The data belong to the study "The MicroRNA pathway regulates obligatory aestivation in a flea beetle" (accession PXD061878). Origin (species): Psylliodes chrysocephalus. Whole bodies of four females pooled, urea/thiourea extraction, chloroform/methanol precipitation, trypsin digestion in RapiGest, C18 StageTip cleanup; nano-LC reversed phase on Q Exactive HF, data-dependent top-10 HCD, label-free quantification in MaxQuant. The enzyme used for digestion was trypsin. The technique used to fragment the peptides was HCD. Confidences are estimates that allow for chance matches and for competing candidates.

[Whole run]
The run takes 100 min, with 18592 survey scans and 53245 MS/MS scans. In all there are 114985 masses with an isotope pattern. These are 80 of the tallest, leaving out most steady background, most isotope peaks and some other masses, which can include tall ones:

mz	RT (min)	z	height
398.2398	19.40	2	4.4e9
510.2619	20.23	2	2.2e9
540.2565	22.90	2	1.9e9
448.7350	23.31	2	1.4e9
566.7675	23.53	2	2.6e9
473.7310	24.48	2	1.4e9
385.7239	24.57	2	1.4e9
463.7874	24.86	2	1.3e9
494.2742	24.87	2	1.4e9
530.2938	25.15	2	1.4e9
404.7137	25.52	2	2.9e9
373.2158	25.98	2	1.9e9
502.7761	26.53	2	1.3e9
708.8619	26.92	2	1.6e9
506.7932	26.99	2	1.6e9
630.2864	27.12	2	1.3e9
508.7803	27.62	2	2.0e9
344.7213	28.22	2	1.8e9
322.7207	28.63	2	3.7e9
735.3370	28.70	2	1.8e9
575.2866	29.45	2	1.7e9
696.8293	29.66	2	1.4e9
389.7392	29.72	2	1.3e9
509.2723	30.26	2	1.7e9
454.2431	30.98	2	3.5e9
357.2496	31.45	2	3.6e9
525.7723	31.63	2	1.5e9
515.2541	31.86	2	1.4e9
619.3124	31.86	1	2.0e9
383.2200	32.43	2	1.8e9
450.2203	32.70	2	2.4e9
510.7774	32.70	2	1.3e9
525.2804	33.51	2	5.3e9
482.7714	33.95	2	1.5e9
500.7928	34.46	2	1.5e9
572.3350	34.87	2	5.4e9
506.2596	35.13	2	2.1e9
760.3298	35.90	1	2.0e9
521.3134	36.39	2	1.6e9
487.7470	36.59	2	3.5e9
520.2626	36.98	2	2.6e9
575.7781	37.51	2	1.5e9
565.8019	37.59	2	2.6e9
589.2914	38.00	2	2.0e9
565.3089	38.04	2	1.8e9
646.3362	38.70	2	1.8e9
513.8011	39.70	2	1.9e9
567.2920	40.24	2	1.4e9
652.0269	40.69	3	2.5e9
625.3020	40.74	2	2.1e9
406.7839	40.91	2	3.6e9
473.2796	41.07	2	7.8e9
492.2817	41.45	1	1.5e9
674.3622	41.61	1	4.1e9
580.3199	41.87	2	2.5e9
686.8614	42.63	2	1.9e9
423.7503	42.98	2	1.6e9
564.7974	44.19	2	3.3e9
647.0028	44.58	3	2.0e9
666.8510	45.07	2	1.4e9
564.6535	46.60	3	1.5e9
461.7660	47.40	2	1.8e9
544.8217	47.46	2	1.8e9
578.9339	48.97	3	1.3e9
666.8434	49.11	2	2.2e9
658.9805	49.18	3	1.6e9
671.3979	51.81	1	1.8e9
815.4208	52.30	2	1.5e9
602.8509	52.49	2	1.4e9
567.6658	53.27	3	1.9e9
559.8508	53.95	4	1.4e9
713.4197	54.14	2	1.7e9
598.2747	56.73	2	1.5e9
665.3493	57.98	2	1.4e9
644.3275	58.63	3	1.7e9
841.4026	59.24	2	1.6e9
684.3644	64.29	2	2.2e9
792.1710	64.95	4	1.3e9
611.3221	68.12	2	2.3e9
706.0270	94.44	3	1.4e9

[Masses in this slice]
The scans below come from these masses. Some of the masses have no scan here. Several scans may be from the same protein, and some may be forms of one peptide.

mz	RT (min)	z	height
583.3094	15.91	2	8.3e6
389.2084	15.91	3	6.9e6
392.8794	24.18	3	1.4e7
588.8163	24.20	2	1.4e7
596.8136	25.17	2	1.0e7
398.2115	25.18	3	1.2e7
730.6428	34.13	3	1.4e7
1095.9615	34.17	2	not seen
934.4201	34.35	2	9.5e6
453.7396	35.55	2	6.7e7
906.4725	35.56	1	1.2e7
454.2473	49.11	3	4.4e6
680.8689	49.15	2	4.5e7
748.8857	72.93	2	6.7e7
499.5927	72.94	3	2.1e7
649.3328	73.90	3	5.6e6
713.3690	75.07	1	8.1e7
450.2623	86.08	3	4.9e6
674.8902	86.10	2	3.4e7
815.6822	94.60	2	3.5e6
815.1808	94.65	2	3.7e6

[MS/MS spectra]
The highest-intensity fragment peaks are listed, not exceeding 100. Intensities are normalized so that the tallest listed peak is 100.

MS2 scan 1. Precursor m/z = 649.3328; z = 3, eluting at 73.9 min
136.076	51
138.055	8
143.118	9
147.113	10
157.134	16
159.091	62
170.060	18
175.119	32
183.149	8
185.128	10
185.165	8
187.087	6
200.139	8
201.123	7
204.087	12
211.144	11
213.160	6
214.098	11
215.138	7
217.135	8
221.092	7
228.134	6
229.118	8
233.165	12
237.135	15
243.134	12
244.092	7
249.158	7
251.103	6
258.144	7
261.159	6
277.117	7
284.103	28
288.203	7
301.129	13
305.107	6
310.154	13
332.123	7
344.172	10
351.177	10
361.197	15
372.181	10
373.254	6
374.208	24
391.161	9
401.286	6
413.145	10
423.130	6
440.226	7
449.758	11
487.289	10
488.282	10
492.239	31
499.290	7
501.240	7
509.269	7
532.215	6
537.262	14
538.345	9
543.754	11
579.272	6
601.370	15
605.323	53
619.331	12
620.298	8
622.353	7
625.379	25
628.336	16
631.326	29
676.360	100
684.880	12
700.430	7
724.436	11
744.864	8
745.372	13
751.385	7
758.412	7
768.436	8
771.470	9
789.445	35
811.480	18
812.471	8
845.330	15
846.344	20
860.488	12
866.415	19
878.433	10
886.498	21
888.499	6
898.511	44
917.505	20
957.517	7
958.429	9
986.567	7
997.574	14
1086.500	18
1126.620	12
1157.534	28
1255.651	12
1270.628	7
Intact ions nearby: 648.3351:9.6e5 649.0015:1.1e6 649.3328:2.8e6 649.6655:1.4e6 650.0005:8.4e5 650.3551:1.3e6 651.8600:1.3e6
Identified fragments: 175.12 y1, 361.20 y2, 492.24 y3, 605.32 y4, 676.36 y5, 789.45 y6, 860.49 y7, 917.51 y8, 237.14 b2, 351.18 b3, 537.26 b4, 751.39 b6, 866.42 b7, 1086.50 b9, 543.75 b9++, 1157.53 b10, 579.27 b10++, 1270.63 b11, 344.17 y2-NH3, 620.30 b5-H2O, 136.08 imm Y, 159.09 imm W
Match: VHNWTLDYGAIALMWR, 0.99
Protein: 6-phosphogluconate dehydrogenase, decarboxylating (PSYICH_LOCUS13550, A0A9P0D8A9)

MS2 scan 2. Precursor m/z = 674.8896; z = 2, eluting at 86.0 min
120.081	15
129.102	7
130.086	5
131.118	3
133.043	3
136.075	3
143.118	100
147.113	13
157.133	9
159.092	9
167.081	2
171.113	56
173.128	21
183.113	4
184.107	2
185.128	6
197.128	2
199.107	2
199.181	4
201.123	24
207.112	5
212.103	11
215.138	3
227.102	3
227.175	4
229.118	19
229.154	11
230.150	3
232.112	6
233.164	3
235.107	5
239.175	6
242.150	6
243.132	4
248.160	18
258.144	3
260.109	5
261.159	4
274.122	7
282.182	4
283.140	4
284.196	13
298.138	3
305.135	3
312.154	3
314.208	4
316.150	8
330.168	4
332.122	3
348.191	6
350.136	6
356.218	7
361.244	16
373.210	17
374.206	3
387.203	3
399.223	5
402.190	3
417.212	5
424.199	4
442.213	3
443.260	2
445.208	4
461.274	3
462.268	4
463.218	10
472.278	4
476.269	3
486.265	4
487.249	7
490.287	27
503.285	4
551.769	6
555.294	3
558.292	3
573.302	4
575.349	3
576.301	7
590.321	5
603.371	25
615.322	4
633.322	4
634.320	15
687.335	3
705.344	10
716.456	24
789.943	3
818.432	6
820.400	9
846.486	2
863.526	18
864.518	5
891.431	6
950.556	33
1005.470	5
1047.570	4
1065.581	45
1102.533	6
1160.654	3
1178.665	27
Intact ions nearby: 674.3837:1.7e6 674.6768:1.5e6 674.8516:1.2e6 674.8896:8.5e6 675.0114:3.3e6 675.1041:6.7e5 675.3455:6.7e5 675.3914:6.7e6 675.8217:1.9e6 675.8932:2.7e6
Identified fragments: 147.11 y1, 248.16 y2, 361.24 y3, 490.29 y4, 603.37 y5, 716.46 y6, 863.53 y7, 950.56 y8, 1065.58 y9, 1178.67 y10, 171.11 b2, 284.20 b3, 399.22 b4, 633.32 b6, 129.10 y1-H2O, 130.09 y1-NH3, 230.15 y2-H2O, 472.28 y4-H2O, 1047.57 y9-H2O, 1160.65 y10-H2O, 143.12 a2, 197.13 IT-H2O internal, 199.18 IL-CO internal, 201.12 LD-CO internal, 207.11 SF-CO internal, 215.14 IT internal, 227.18 IL internal, 229.12 LD internal, 233.16 FL-CO internal, 235.11 SF internal, 243.13 IE internal, 261.16 FL internal, 298.14 LDS-H2O internal, 316.15 LDS internal, 332.12 DSF-H2O internal, 348.19 SFL internal, 350.14 DSF internal, 356.22 LIE internal, 461.27 SFLI internal, 463.22 LDSF internal, 503.29 FLIE internal, 120.08 imm F
Match: GILDSFLIEITK, 0.99
Protein: 6-phosphogluconate dehydrogenase, decarboxylating (PSYICH_LOCUS13550, A0A9P0D8A9)

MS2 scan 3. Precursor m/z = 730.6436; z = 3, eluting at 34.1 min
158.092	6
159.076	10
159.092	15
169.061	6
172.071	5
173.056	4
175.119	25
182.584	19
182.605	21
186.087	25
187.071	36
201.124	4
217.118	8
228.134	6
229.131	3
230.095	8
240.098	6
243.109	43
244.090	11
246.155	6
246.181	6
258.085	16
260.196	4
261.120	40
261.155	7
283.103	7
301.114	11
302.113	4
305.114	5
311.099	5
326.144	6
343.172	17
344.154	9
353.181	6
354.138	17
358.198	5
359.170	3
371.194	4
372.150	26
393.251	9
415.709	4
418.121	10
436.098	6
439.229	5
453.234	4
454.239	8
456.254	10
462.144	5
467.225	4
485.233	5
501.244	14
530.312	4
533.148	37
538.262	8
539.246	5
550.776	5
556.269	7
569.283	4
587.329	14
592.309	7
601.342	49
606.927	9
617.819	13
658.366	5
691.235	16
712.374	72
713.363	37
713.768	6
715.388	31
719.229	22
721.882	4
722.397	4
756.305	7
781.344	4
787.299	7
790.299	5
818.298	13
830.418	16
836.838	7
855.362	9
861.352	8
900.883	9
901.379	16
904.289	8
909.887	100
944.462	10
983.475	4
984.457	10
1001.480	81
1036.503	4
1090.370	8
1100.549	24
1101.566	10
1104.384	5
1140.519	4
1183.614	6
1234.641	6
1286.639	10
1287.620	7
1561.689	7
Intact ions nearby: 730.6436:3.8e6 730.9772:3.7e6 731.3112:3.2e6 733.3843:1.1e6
Identified fragments: 246.18 y2, 393.25 y3, 530.31 y4, 587.33 y5, 658.37 y6, 715.39 y7, 358.20 y7++, 830.42 y8, 415.71 y8++, 944.46 y9, 1001.48 y10, 501.24 y10++, 1100.55 y11, 550.78 y11++, 1286.64 y12, 1561.69 y14, 781.34 y14++, 861.35 y15++, 909.89 y16++, 187.07 b2, 244.09 b3, 372.15 b4, 904.29 b8, 1090.37 b9, 983.48 y10-H2O, 984.46 y10-NH3, 900.88 y16-H2O++, 901.38 y16-NH3++, 169.06 b2-H2O, 354.14 b4-H2O, 159.08 a2, 344.15 a4, 158.09 GQ-CO internal, 172.07 GN internal, 173.06 DG internal, 186.09 GQ internal, 301.11 DGQ internal, 302.11 DW internal, 418.12 PC(cam)C(cam) internal, 436.10 C(cam)C(cam)D internal, 462.14 C(cam)DW internal, 533.15 PC(cam)C(cam)D internal, 719.23 PC(cam)C(cam)DW internal, 818.30 PC(cam)C(cam)DWV internal, 159.09 imm W
Match: ADGQPC(cam)C(cam)DWVGNDGAGHFVK, 0.99
Protein: 6-phosphogluconate dehydrogenase, decarboxylating (PSYICH_LOCUS13550, A0A9P0D8A9)

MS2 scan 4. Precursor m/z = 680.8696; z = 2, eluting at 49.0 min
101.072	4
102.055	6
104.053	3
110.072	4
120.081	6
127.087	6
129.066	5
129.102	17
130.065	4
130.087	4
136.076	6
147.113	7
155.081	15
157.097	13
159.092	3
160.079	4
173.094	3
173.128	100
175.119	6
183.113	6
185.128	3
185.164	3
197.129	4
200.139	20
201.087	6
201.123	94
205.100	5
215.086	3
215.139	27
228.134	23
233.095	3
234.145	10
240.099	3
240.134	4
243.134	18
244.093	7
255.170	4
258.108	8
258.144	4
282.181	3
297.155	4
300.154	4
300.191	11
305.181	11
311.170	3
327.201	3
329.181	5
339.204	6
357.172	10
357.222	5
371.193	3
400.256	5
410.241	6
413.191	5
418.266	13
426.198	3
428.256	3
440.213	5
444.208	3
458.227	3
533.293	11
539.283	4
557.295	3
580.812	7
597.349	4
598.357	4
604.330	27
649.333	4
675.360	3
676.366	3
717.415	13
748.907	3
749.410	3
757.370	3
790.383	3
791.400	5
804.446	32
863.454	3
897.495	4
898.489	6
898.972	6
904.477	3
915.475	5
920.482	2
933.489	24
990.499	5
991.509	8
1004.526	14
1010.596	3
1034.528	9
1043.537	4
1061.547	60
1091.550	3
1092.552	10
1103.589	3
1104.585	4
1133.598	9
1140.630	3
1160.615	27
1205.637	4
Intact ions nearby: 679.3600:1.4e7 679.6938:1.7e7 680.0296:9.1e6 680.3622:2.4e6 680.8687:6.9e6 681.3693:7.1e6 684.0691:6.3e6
Identified fragments: 147.11 y1, 234.15 y2, 305.18 y3, 418.27 y4, 533.29 y5, 604.33 y6, 717.42 y7, 804.45 y8, 933.49 y9, 1004.53 y10, 1061.55 y11, 1160.62 y12, 580.81 y12++, 201.12 b2, 300.19 b3, 557.30 b6, 129.10 y1-H2O, 130.09 y1-NH3, 400.26 y4-H2O, 915.48 y9-H2O, 1043.54 y11-H2O, 183.11 b2-H2O, 282.18 b3-H2O, 339.20 b4-H2O, 410.24 b5-H2O, 539.28 b6-H2O, 173.13 a2, 101.07 GA-CO internal, 129.07 GA internal, 157.10 VG internal, 173.09 AE-CO internal, 185.13 IA internal, 201.09 AE internal, 228.13 VGA internal, 240.10 GAE-H2O internal, 258.11 GAE internal, 300.15 IAD internal, 371.19 ADLA internal, 102.06 imm E
Match: SIVGAESIADLASK, 0.99
Protein: 6-phosphogluconate dehydrogenase, decarboxylating (PSYICH_LOCUS13550, A0A9P0D8A9)
Looks chimeric with: GPITSIDQIVC(cam)R, 2+, precursor 679.86. Ions: 155.08 b2, 175.12 y1, 675.36 y5, 790.38 y6, 990.50 y8, 1091.55 y9

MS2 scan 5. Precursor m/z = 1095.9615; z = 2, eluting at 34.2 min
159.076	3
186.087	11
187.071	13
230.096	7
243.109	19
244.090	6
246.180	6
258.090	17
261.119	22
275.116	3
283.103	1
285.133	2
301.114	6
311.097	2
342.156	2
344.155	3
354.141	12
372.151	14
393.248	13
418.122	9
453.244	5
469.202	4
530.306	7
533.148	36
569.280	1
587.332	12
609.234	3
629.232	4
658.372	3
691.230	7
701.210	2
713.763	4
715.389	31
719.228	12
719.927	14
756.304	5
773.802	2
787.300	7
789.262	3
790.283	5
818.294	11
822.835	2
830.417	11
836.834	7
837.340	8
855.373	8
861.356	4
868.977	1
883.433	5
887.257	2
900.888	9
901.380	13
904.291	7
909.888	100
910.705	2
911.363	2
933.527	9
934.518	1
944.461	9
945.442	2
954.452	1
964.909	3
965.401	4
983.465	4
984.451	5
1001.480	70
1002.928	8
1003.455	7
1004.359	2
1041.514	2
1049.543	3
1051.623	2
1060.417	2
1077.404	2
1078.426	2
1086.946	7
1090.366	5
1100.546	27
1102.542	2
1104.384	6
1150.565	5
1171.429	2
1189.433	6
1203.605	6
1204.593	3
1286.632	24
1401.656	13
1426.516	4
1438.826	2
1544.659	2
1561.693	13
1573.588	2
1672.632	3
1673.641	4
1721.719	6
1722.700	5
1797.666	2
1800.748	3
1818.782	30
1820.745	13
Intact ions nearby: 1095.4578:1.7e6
Identified fragments: 246.18 y2, 393.25 y3, 530.31 y4, 587.33 y5, 658.37 y6, 715.39 y7, 830.42 y8, 944.46 y9, 1001.48 y10, 1100.55 y11, 1286.63 y12, 1401.66 y13, 1561.69 y14, 1721.72 y15, 861.36 y15++, 1818.78 y16, 909.89 y16++, 187.07 b2, 244.09 b3, 372.15 b4, 469.20 b5, 629.23 b6, 789.26 b7, 904.29 b8, 1090.37 b9, 1189.43 b10, 1797.67 b17, 983.47 y10-H2O, 984.45 y10-NH3, 1544.66 y14-NH3, 1800.75 y16-H2O, 900.89 y16-H2O++, 901.38 y16-NH3++, 964.91 y17-H2O++, 965.40 y17-NH3++, 354.14 b4-H2O, 887.26 b8-NH3, 1171.43 b10-H2O, 159.08 a2, 344.16 a4, 1086.95 precursor-NH3++, 186.09 GQ internal, 230.10 PC(cam)-CO internal, 258.09 PC(cam) internal, 285.13 HF internal, 301.11 DGQ internal, 342.16 GHF internal, 418.12 PC(cam)C(cam) internal, 533.15 PC(cam)C(cam)D internal, 719.23 PC(cam)C(cam)DW internal, 818.29 PC(cam)C(cam)DWV internal
Match: ADGQPC(cam)C(cam)DWVGNDGAGHFVK with an M+1 precursor, 0.99
Protein: 6-phosphogluconate dehydrogenase, decarboxylating (PSYICH_LOCUS13550, A0A9P0D8A9)

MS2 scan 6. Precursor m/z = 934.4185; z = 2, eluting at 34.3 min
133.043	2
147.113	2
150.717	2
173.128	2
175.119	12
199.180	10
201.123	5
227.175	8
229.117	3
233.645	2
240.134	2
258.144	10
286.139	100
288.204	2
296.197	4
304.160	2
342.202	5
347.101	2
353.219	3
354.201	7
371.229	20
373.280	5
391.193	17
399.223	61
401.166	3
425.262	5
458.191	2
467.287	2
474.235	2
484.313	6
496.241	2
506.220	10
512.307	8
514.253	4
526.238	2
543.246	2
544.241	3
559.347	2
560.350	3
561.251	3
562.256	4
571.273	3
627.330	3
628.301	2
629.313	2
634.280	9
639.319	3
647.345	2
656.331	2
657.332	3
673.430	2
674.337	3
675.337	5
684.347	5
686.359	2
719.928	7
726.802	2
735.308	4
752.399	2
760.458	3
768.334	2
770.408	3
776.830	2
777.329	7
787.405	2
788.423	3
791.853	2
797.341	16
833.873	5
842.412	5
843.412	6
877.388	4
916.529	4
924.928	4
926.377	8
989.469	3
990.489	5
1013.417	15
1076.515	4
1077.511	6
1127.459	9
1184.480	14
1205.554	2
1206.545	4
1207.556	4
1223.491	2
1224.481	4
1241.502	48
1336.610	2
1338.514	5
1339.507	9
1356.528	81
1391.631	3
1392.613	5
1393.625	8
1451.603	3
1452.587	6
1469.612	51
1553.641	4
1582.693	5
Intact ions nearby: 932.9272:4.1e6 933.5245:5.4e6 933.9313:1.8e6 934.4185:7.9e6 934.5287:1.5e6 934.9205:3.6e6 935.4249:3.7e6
Identified fragments: 175.12 y1, 304.16 y2, 391.19 y3, 506.22 y4, 634.28 y5, 797.34 y6, 926.38 y7, 1013.42 y8, 1127.46 y9, 1184.48 y10, 1241.50 y11, 1356.53 y12, 1469.61 y13, 735.31 y13++, 1582.69 y14, 791.85 y14++, 286.14 b3, 399.22 b4, 512.31 b5, 627.33 b6, 1223.49 y11-H2O, 1224.48 y11-NH3, 1338.51 y12-H2O, 1339.51 y12-NH3, 1451.60 y13-H2O, 1452.59 y13-NH3, 726.80 y13-NH3++, 258.14 a3, 371.23 a4, 484.31 a5, 199.18 II-CO internal, 201.12 DI-CO internal, 227.18 II internal, 229.12 DI internal, 342.20 DII internal
Match: GDIIIDGGNSEYQDSER, 0.99
Protein: 6-phosphogluconate dehydrogenase, decarboxylating (PSYICH_LOCUS13550, A0A9P0D8A9)

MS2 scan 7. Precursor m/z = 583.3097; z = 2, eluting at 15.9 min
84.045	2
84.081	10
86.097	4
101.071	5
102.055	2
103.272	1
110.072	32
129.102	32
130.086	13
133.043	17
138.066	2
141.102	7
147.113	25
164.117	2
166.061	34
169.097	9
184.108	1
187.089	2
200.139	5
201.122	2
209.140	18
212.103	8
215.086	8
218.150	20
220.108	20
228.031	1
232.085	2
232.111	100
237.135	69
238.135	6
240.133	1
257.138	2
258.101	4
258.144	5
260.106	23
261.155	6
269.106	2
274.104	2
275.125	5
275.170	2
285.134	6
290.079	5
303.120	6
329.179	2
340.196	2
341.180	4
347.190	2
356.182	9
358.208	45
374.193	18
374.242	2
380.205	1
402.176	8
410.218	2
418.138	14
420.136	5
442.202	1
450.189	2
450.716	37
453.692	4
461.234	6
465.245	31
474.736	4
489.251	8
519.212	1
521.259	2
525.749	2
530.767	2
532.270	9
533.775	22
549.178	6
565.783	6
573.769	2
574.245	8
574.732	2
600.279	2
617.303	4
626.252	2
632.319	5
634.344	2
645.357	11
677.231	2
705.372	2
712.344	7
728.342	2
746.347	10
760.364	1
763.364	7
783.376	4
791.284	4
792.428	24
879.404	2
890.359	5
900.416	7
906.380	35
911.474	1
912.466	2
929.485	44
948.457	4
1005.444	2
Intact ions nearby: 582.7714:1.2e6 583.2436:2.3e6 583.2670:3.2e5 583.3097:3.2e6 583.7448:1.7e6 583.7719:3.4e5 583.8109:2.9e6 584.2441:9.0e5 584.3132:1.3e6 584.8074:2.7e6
Identified fragments: 147.11 y1, 218.15 y2, 347.19 y3, 461.23 y4, 532.27 y5, 645.36 y6, 792.43 y7, 929.49 y8, 465.25 y8++, 533.78 y9++, 237.14 b2, 374.19 b3, 521.26 b4, 634.34 b5, 705.37 b6, 410.22 b7++, 948.46 b8, 474.74 b8++, 129.10 y1-H2O, 130.09 y1-NH3, 200.14 y2-H2O, 201.12 y2-NH3, 329.18 y3-H2O, 911.47 y8-H2O, 912.47 y8-NH3, 356.18 b3-H2O, 209.14 a2, 84.05 imm E-H2O, 84.08 imm K-NH3, 86.10 imm L/I, 102.06 imm E, 110.07 imm H
Match: VHHFLANEAK, 0.99
Protein: 6-phosphogluconate dehydrogenase, decarboxylating (PSYICH_LOCUS13550, A0A9P0D8A9)
Looks chimeric with: C(cam)VC(cam)EQMPNK, 2+, precursor 583.24. Ions: 260.11 b2, 261.16 y2, 358.21 y3, 420.14 b3, 489.25 y4, 549.18 b4, 617.30 y5, 746.35 y6, 906.38 y7, 1005.44 y8

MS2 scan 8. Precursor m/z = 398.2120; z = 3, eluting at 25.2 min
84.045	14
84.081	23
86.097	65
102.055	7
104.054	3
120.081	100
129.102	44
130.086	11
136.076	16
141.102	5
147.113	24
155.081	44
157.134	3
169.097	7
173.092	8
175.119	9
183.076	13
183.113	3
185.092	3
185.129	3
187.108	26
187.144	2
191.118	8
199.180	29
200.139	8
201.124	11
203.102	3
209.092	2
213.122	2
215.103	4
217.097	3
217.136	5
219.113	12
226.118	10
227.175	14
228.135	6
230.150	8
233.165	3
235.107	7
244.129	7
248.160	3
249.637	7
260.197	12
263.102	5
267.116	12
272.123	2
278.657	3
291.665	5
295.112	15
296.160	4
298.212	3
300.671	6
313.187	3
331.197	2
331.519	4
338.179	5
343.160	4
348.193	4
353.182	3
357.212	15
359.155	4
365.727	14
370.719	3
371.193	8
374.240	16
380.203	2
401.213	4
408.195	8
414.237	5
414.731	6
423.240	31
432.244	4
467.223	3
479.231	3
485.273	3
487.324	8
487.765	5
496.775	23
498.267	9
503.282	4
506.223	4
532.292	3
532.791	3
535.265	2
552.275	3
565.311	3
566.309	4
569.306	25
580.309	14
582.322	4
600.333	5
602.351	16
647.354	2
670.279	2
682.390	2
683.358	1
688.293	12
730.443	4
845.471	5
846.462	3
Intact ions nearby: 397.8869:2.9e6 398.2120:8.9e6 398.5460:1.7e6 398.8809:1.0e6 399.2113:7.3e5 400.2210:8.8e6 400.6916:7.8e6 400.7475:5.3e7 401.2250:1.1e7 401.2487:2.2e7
Identified fragments: 147.11 y1, 260.20 y2, 374.24 y3, 487.32 y4, 602.35 y5, 730.44 y6, 365.73 y6++, 845.47 y7, 423.24 y7++, 496.78 y8++, 331.52 y8+++, 532.29 y9++, 467.22 b8++, 129.10 y1-H2O, 130.09 y1-NH3, 357.21 y3-NH3, 414.24 y7-H2O++, 414.73 y7-NH3++, 487.77 y8-H2O++, 183.08 b2-H2O, 688.29 b6-H2O, 102.06 a1, 173.09 a2, 191.12 AF-CO internal, 200.14 IN-CO internal, 219.11 AF internal, 228.14 IN internal, 235.11 FD-CO internal, 244.13 DK internal, 263.10 FD internal, 343.16 DIN internal, 359.16 DKD internal, 506.22 FDKD internal, 84.05 imm E-H2O, 84.08 imm K-NH3, 86.10 imm L/I, 120.08 imm F, 532.79 y9++ isotope
Match: EAFDKDINLK, 0.99
Protein: 6-phosphogluconate dehydrogenase, decarboxylating (PSYICH_LOCUS13550, A0A9P0D8A9)

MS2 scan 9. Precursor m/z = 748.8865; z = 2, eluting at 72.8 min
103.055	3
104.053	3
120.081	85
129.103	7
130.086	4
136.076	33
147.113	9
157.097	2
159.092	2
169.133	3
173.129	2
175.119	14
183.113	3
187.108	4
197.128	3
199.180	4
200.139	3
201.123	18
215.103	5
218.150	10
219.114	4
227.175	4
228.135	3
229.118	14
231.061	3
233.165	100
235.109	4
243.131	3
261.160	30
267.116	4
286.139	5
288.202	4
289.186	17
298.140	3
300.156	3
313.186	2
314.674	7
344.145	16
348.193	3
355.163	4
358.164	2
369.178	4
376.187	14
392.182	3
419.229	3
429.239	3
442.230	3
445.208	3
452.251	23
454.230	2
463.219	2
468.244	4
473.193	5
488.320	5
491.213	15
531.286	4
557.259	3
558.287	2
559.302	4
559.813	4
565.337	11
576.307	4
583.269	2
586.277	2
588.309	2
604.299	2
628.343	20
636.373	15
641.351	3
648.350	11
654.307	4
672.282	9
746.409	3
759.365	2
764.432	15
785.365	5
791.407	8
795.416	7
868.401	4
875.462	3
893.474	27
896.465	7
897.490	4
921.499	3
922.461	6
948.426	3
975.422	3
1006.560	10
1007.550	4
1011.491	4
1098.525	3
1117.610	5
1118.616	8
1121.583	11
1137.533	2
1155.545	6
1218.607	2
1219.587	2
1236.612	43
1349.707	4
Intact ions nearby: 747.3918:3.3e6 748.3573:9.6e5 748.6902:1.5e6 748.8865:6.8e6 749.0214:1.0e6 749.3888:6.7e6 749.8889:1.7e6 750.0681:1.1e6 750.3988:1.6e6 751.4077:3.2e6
Identified fragments: 147.11 y1, 218.15 y2, 289.19 y3, 452.25 y4, 565.34 y5, 636.37 y6, 764.43 y7, 893.47 y8, 1006.56 y9, 1121.58 y10, 1236.61 y11, 1349.71 y12, 261.16 b2, 376.19 b3, 491.21 b4, 604.30 b5, 129.10 y1-H2O, 130.09 y1-NH3, 200.14 y2-H2O, 201.12 y2-NH3, 875.46 y8-H2O, 1218.61 y11-H2O, 1219.59 y11-NH3, 233.17 a2, 348.19 a3, 463.22 a4, 576.31 a5, 229.12 LD internal, 231.06 DD internal, 235.11 YA internal, 313.19 QAL internal, 344.15 LDD internal, 358.16 DLE internal, 419.23 ALYA internal, 442.23 LEQA internal, 120.08 imm F, 136.08 imm Y
Match: FLDDLEQALYAAK, 0.99
Protein: 6-phosphogluconate dehydrogenase, decarboxylating (PSYICH_LOCUS13550, A0A9P0D8A9)

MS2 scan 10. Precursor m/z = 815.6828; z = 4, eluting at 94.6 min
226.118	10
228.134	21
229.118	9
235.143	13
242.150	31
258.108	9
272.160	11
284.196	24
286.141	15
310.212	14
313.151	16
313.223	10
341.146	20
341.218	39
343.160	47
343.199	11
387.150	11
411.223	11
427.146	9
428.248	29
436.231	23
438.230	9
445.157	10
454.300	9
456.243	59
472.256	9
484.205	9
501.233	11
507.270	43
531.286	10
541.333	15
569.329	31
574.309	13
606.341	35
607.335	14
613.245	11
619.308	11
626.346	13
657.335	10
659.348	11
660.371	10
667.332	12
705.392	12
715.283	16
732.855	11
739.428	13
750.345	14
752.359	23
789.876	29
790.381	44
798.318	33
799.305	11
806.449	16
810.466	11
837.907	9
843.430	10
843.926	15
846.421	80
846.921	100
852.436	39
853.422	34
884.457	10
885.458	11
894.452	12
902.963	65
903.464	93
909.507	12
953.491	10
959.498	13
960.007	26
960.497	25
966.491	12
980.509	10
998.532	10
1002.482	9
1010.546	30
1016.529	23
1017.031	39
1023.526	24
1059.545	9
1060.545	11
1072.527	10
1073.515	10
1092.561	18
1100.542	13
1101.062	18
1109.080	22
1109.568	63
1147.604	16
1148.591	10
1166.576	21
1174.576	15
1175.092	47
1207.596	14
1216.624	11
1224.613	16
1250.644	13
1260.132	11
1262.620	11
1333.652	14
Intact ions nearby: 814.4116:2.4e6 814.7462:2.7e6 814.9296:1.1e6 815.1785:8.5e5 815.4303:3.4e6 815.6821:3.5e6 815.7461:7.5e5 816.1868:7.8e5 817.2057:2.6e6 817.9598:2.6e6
Identified fragments: 436.23 y3, 507.27 y4, 606.34 y5, 705.39 y6, 806.45 y7, 1010.55 y9, 1147.60 y10, 574.31 y10++, 1262.62 y11, 1333.65 y12, 667.33 y12++, 732.86 y13++, 789.88 y14++, 846.42 y15++, 902.96 y16++, 959.50 y17++, 1016.53 y18++, 1109.08 y20++, 1174.58 y21++, 286.14 b3, 343.16 b4, 456.24 b5, 569.33 b6, 626.35 b7, 739.43 b8, 810.47 b9, 837.91 y15-NH3++, 894.45 y16-NH3++, 1100.54 y20-NH3++, 1250.64 y23-H2O++, 438.23 b5-H2O, 428.25 a5, 541.33 a6, 242.15 GLA internal, 284.20 IGL internal, 341.22 NLI internal, 454.30 NLIL internal, 472.26 ILNM internal, 790.38 y14++ isotope, 846.92 y15++ isotope, 903.46 y16++ isotope, 960.01 y17++ isotope, 1017.03 y18++ isotope
Match: GDIGLIGLAVMGQNLILNMADHGFTVVAFNR with an M+3 precursor, 0.65 / GDIGLIGLAVMGQN(deam)LILNMADHGFTVVAFNR with an M+2 precursor, 0.25 / GDIGLIGLAVMGQ(deam)NLILNMADHGFTVVAFNR with an M+2 precursor, 0.10
The 1 Da shift has two readings: isotope or deamidation.
Protein: 6-phosphogluconate dehydrogenase, decarboxylating (PSYICH_LOCUS13550, A0A9P0D8A9)

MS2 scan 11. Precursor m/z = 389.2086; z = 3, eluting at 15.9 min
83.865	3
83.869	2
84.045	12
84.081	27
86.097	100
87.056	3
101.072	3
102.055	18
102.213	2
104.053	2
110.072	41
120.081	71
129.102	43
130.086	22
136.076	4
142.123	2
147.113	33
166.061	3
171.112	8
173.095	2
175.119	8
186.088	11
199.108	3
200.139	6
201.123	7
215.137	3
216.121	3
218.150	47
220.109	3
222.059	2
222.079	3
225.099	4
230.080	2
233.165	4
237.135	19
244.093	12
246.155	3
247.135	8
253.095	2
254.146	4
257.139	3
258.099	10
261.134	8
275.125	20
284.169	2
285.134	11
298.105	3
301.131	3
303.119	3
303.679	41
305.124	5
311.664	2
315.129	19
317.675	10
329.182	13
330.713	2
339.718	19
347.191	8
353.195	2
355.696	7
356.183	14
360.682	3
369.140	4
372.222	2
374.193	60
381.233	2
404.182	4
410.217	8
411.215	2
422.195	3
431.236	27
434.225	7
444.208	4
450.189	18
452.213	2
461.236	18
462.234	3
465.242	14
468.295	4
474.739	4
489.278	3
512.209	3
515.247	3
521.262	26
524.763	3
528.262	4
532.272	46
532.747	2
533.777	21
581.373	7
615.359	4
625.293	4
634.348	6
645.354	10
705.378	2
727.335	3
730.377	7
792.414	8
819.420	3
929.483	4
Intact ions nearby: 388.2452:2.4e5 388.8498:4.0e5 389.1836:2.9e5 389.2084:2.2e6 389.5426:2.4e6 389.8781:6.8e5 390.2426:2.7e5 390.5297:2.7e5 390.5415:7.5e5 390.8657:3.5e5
The same neutral mass as scan 7, at another charge and at about the same time. The peaks in common include scan 7's y3, y4, y5, y6, y7, y8, y8++ and y9++.
Identified fragments: 147.11 y1, 218.15 y2, 347.19 y3, 461.24 y4, 532.27 y5, 645.35 y6, 792.41 y7, 929.48 y8, 465.24 y8++, 533.78 y9++, 237.14 b2, 374.19 b3, 521.26 b4, 261.13 b4++, 634.35 b5, 317.68 b5++, 705.38 b6, 353.20 b6++, 819.42 b7, 410.22 b7++, 474.74 b8++, 129.10 y1-H2O, 130.09 y1-NH3, 200.14 y2-H2O, 201.12 y2-NH3, 329.18 y3-H2O, 444.21 y4-NH3, 515.25 y5-NH3, 524.76 y9-H2O++, 356.18 b3-H2O, 186.09 AN internal, 244.09 NE internal, 257.14 HF-CO internal, 275.13 HH internal, 285.13 HF internal, 315.13 ANE internal, 422.20 HHF internal, 84.05 imm E-H2O, 84.08 imm K-NH3, 86.10 imm L/I, 87.06 imm N, 102.06 imm E, 110.07 imm H, 120.08 imm F
Match: VHHFLANEAK, 0.99
Protein: 6-phosphogluconate dehydrogenase, decarboxylating (PSYICH_LOCUS13550, A0A9P0D8A9)

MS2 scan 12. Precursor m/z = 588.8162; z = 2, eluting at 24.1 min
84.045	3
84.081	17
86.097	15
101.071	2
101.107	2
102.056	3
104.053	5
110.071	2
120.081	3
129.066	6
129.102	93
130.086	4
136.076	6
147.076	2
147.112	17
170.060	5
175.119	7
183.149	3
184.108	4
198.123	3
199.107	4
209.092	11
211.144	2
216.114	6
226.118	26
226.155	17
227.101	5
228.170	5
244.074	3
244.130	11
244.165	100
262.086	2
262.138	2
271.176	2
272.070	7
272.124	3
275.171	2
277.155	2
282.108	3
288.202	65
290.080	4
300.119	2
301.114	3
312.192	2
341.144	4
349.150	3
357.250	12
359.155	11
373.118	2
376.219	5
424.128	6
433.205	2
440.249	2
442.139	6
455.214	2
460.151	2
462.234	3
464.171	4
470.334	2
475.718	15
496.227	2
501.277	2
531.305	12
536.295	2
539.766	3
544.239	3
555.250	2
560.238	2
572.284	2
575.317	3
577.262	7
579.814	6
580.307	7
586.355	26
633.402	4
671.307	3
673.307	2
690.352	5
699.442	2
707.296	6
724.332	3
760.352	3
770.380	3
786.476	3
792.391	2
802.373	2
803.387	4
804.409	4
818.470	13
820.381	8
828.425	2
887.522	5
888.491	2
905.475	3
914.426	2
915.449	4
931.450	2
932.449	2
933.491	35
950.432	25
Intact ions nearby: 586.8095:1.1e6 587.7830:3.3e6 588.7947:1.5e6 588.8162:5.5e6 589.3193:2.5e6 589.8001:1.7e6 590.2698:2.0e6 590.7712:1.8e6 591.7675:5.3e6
Identified fragments: 147.11 y1, 244.17 y2, 357.25 y3, 470.33 y4, 633.40 y5, 818.47 y7, 933.49 y8, 531.31 y9++, 244.13 b2, 359.16 b3, 544.24 b5, 707.30 b6, 820.38 b7, 129.10 y1-H2O, 130.09 y1-NH3, 226.16 y2-H2O, 226.12 b2-H2O, 227.10 b2-NH3, 341.14 b3-H2O, 802.37 b7-H2O, 915.45 b8-H2O, 792.39 a7, 579.81 precursor-H2O++, 580.31 precursor-NH3++, 301.11 DGQ internal, 349.15 GQY internal, 462.23 GQYL internal, 84.05 imm Q-NH3, 84.08 imm K-NH3, 86.10 imm L/I, 101.07 imm Q, 101.11 imm K, 136.08 imm Y
Match: DKDGQYLLPK, 0.99
Protein: 6-phosphogluconate dehydrogenase, decarboxylating (PSYICH_LOCUS13550, A0A9P0D8A9)
Looks chimeric with: EC(cam)TSIPLTQK, 2+, precursor 588.80. Ions: 275.17 y2, 290.08 b2, 376.22 y3, 586.36 y5, 699.44 y6, 887.52 y8

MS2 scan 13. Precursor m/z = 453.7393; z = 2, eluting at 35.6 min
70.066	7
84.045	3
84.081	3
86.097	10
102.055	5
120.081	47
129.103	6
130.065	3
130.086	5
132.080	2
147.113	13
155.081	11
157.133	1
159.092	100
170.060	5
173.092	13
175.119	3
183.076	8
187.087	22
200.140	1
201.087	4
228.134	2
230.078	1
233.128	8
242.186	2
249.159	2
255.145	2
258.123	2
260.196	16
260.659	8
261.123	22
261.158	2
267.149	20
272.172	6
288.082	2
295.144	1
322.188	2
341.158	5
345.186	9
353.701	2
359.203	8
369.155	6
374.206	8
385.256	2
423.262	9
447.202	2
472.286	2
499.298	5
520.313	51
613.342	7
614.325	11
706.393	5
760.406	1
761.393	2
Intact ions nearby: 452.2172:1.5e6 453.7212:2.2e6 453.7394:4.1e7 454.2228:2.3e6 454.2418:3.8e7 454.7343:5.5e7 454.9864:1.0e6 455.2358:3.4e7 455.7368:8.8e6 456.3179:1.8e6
Identified fragments: 147.11 y1, 260.20 y2, 423.26 y3, 520.31 y4, 260.66 y4++, 706.39 y5, 353.70 y5++, 201.09 b2, 129.10 y1-H2O, 130.09 y1-NH3, 242.19 y2-H2O, 345.19 y5-NH3++, 760.41 y6-NH3, 183.08 b2-H2O, 369.16 b3-H2O, 102.06 a1, 173.09 a2, 233.13 PY-CO internal, 258.12 AW internal, 261.12 PY internal, 374.21 PYI internal, 447.20 WPY internal, 70.07 imm P, 84.05 imm E-H2O, 84.08 imm K-NH3, 86.10 imm L/I, 159.09 imm W
Match: EAWPYIK, 0.98
Protein: 6-phosphogluconate dehydrogenase, decarboxylating (PSYICH_LOCUS13550, A0A9P0D8A9)

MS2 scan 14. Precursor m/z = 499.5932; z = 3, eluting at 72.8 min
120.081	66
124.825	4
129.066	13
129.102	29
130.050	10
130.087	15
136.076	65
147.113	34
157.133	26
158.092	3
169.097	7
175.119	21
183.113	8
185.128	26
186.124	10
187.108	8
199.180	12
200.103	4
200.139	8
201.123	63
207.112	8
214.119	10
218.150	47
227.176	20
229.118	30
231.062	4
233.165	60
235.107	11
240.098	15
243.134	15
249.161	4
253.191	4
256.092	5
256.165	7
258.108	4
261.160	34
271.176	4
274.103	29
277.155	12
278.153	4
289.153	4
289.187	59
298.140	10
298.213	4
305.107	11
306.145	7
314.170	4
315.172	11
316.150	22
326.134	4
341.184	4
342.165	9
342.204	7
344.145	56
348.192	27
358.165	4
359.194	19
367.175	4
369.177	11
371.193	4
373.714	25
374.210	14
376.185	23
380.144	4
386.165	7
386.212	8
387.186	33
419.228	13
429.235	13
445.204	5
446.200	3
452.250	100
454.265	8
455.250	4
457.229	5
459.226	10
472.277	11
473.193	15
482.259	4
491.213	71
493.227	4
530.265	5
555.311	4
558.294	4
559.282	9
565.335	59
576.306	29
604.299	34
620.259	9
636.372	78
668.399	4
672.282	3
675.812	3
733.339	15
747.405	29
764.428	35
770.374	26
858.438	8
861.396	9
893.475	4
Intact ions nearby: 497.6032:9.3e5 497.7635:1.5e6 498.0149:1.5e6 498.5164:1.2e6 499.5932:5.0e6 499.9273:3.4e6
The same neutral mass as scan 9, at another charge and at about the same time. The peaks in common include scan 9's y1, y2, y3, y4, y5, y6, y7 and y8.
Identified fragments: 147.11 y1, 218.15 y2, 289.19 y3, 452.25 y4, 565.34 y5, 636.37 y6, 764.43 y7, 893.48 y8, 261.16 b2, 376.19 b3, 491.21 b4, 604.30 b5, 733.34 b6, 861.40 b7, 129.10 y1-H2O, 130.09 y1-NH3, 200.14 y2-H2O, 201.12 y2-NH3, 271.18 y3-H2O, 747.41 y7-NH3, 374.21 y7-NH3++, 233.17 a2, 348.19 a3, 576.31 a5, 157.13 AL-CO internal, 185.13 AL internal, 200.10 QA internal, 207.11 YA-CO internal, 229.12 LD internal, 231.06 DD internal, 235.11 YA internal, 240.10 EQ-H2O internal, 243.13 LE internal, 249.16 LY-CO internal, 258.11 EQ internal, 277.16 LY internal, 306.15 YAA internal, 344.15 LDD internal, 371.19 LEQ internal, 419.23 ALYA internal, 457.23 LDDL internal, 120.08 imm F, 136.08 imm Y
Match: FLDDLEQALYAAK, 0.99
Protein: 6-phosphogluconate dehydrogenase, decarboxylating (PSYICH_LOCUS13550, A0A9P0D8A9)

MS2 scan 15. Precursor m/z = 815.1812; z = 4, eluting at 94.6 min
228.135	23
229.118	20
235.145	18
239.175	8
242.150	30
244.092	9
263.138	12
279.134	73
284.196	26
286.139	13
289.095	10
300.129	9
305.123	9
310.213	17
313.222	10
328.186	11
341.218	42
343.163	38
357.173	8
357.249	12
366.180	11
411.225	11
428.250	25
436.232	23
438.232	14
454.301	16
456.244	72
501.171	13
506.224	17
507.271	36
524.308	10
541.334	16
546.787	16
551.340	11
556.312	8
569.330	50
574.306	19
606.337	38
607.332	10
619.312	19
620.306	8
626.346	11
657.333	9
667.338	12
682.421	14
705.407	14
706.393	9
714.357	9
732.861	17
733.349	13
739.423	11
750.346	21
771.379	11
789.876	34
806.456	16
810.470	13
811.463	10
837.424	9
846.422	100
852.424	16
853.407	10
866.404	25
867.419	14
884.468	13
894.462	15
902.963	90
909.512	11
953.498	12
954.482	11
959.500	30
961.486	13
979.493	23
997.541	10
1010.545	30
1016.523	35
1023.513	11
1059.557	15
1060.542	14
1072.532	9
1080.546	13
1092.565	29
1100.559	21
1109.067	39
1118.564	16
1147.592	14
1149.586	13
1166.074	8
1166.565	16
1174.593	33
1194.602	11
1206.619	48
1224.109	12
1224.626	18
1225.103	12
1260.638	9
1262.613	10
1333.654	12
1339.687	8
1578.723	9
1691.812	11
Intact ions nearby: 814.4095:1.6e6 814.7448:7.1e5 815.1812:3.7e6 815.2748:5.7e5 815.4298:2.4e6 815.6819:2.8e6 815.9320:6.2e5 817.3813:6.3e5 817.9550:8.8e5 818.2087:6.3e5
Identified fragments: 436.23 y3, 507.27 y4, 606.34 y5, 705.41 y6, 806.46 y7, 1010.55 y9, 1147.59 y10, 574.31 y10++, 1262.61 y11, 1333.65 y12, 667.34 y12++, 732.86 y13++, 1578.72 y14, 789.88 y14++, 1691.81 y15, 846.42 y15++, 902.96 y16++, 959.50 y17++, 1016.52 y18++, 1080.55 y19++, 1109.07 y20++, 1174.59 y21++, 1224.11 y22++, 286.14 b3, 343.16 b4, 456.24 b5, 569.33 b6, 626.35 b7, 739.42 b8, 810.47 b9, 1339.69 b14, 837.42 y15-H2O++, 894.46 y16-NH3++, 1100.56 y20-NH3++, 1166.07 y21-NH3++, 438.23 b5-H2O, 428.25 a5, 541.33 a6, 228.14 NL internal, 229.12 DI internal, 242.15 GLA internal, 284.20 IGL internal, 300.13 GQN internal, 341.22 NLI internal, 454.30 NLIL internal
Match: GDIGLIGLAVMGQNLILNMADHGFTVVAFNR with an M+1 precursor, 0.99
Protein: 6-phosphogluconate dehydrogenase, decarboxylating (PSYICH_LOCUS13550, A0A9P0D8A9)

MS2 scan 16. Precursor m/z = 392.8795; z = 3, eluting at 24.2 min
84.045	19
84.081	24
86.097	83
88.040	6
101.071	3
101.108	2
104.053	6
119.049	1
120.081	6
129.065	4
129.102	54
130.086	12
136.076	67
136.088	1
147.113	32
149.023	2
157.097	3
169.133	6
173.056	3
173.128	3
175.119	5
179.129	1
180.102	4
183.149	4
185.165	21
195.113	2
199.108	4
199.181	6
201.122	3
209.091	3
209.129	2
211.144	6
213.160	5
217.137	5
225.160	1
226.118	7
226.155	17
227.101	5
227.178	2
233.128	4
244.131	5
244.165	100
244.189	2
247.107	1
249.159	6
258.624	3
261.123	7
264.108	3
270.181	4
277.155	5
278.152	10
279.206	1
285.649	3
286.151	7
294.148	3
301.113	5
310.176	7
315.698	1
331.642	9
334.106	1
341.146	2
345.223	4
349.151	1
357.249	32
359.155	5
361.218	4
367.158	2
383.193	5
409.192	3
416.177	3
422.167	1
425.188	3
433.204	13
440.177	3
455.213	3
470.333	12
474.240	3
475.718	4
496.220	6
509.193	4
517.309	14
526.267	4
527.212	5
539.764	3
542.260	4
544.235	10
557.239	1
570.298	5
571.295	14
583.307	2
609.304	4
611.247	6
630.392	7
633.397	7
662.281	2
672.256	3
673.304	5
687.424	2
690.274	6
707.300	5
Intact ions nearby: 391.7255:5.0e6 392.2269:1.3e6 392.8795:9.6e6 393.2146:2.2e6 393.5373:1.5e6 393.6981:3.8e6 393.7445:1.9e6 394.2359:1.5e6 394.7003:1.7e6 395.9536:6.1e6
Same neutral mass as scan 12, at another charge and at about the same time. Shared peaks include that scan's b3, b5, b6, y1, y2, y3, y4 and y5.
Identified fragments: 147.11 y1, 244.17 y2, 357.25 y3, 179.13 y3++, 470.33 y4, 633.40 y5, 244.13 b2, 359.16 b3, 416.18 b4, 544.24 b5, 707.30 b6, 129.10 y1-H2O, 130.09 y1-NH3, 226.16 y2-H2O, 226.12 b2-H2O, 227.10 b2-NH3, 341.15 b3-H2O, 527.21 b5-NH3, 264.11 b5-NH3++, 690.27 b6-NH3, 88.04 a1, 173.06 DG internal, 183.15 LP-CO internal, 211.14 LP internal, 249.16 YL-CO internal, 277.16 YL internal, 301.11 DGQ internal, 349.15 GQY internal, 84.05 imm Q-NH3, 84.08 imm K-NH3, 86.10 imm L/I, 101.07 imm Q, 101.11 imm K, 136.08 imm Y
Match: DKDGQYLLPK, 0.99
Protein: 6-phosphogluconate dehydrogenase, decarboxylating (PSYICH_LOCUS13550, A0A9P0D8A9)
Looks chimeric with: GVIGVVSR, 2+, precursor 393.75. Ions: 157.10 b2, 175.12 y1, 270.18 b3, 361.22 y3, 517.31 y5, 630.39 y6

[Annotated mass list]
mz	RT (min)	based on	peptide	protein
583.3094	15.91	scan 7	VHHFLANEAK	6-phosphogluconate dehydrogenase, decarboxylating (A0A9P0D8A9)
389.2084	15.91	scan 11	VHHFLANEAK	6-phosphogluconate dehydrogenase, decarboxylating (A0A9P0D8A9)
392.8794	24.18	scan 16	DKDGQYLLPK	6-phosphogluconate dehydrogenase, decarboxylating (A0A9P0D8A9)
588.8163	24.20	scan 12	DKDGQYLLPK	6-phosphogluconate dehydrogenase, decarboxylating (A0A9P0D8A9)
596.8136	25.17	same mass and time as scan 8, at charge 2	EAFDKDINLK	6-phosphogluconate dehydrogenase, decarboxylating (A0A9P0D8A9)
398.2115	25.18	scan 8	EAFDKDINLK	6-phosphogluconate dehydrogenase, decarboxylating (A0A9P0D8A9)
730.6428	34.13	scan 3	ADGQPC(cam)C(cam)DWVGNDGAGHFVK	6-phosphogluconate dehydrogenase, decarboxylating (A0A9P0D8A9)
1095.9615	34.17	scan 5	ADGQPC(cam)C(cam)DWVGNDGAGHFVK with an M+1 precursor	6-phosphogluconate dehydrogenase, decarboxylating (A0A9P0D8A9)
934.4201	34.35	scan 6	GDIIIDGGNSEYQDSER	6-phosphogluconate dehydrogenase, decarboxylating (A0A9P0D8A9)
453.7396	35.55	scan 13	EAWPYIK	6-phosphogluconate dehydrogenase, decarboxylating (A0A9P0D8A9)
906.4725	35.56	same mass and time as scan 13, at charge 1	EAWPYIK	6-phosphogluconate dehydrogenase, decarboxylating (A0A9P0D8A9)
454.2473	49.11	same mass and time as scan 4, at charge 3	SIVGAESIADLASK	6-phosphogluconate dehydrogenase, decarboxylating (A0A9P0D8A9)
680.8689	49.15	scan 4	SIVGAESIADLASK	6-phosphogluconate dehydrogenase, decarboxylating (A0A9P0D8A9)
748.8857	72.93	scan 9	FLDDLEQALYAAK	6-phosphogluconate dehydrogenase, decarboxylating (A0A9P0D8A9)
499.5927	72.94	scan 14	FLDDLEQALYAAK	6-phosphogluconate dehydrogenase, decarboxylating (A0A9P0D8A9)
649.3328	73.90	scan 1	VHNWTLDYGAIALMWR	6-phosphogluconate dehydrogenase, decarboxylating (A0A9P0D8A9)
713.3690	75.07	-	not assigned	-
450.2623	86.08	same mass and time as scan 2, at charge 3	GILDSFLIEITK	6-phosphogluconate dehydrogenase, decarboxylating (A0A9P0D8A9)
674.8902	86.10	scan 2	GILDSFLIEITK	6-phosphogluconate dehydrogenase, decarboxylating (A0A9P0D8A9)
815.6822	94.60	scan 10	GDIGLIGLAVMGQNLILNMADHGFTVVAFNR with an M+3 precursor (uncertain)	6-phosphogluconate dehydrogenase, decarboxylating (A0A9P0D8A9)
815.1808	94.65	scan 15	GDIGLIGLAVMGQNLILNMADHGFTVVAFNR with an M+1 precursor	6-phosphogluconate dehydrogenase, decarboxylating (A0A9P0D8A9)

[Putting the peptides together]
- Scans 1, 2, 3, 4, 5, 6, 7, 8, 9, 10, 11, 12, 13, 14, 15 and 16: 11 peptides of 6-phosphogluconate dehydrogenase, decarboxylating (PSYICH_LOCUS13550, A0A9P0D8A9). These scans cover residues 5-35, 40-49, 52-65, 96-112, 149-155, 165-184, 225-236, 243-252, 317-329, 346-361 and 376-385 of its 481 residues.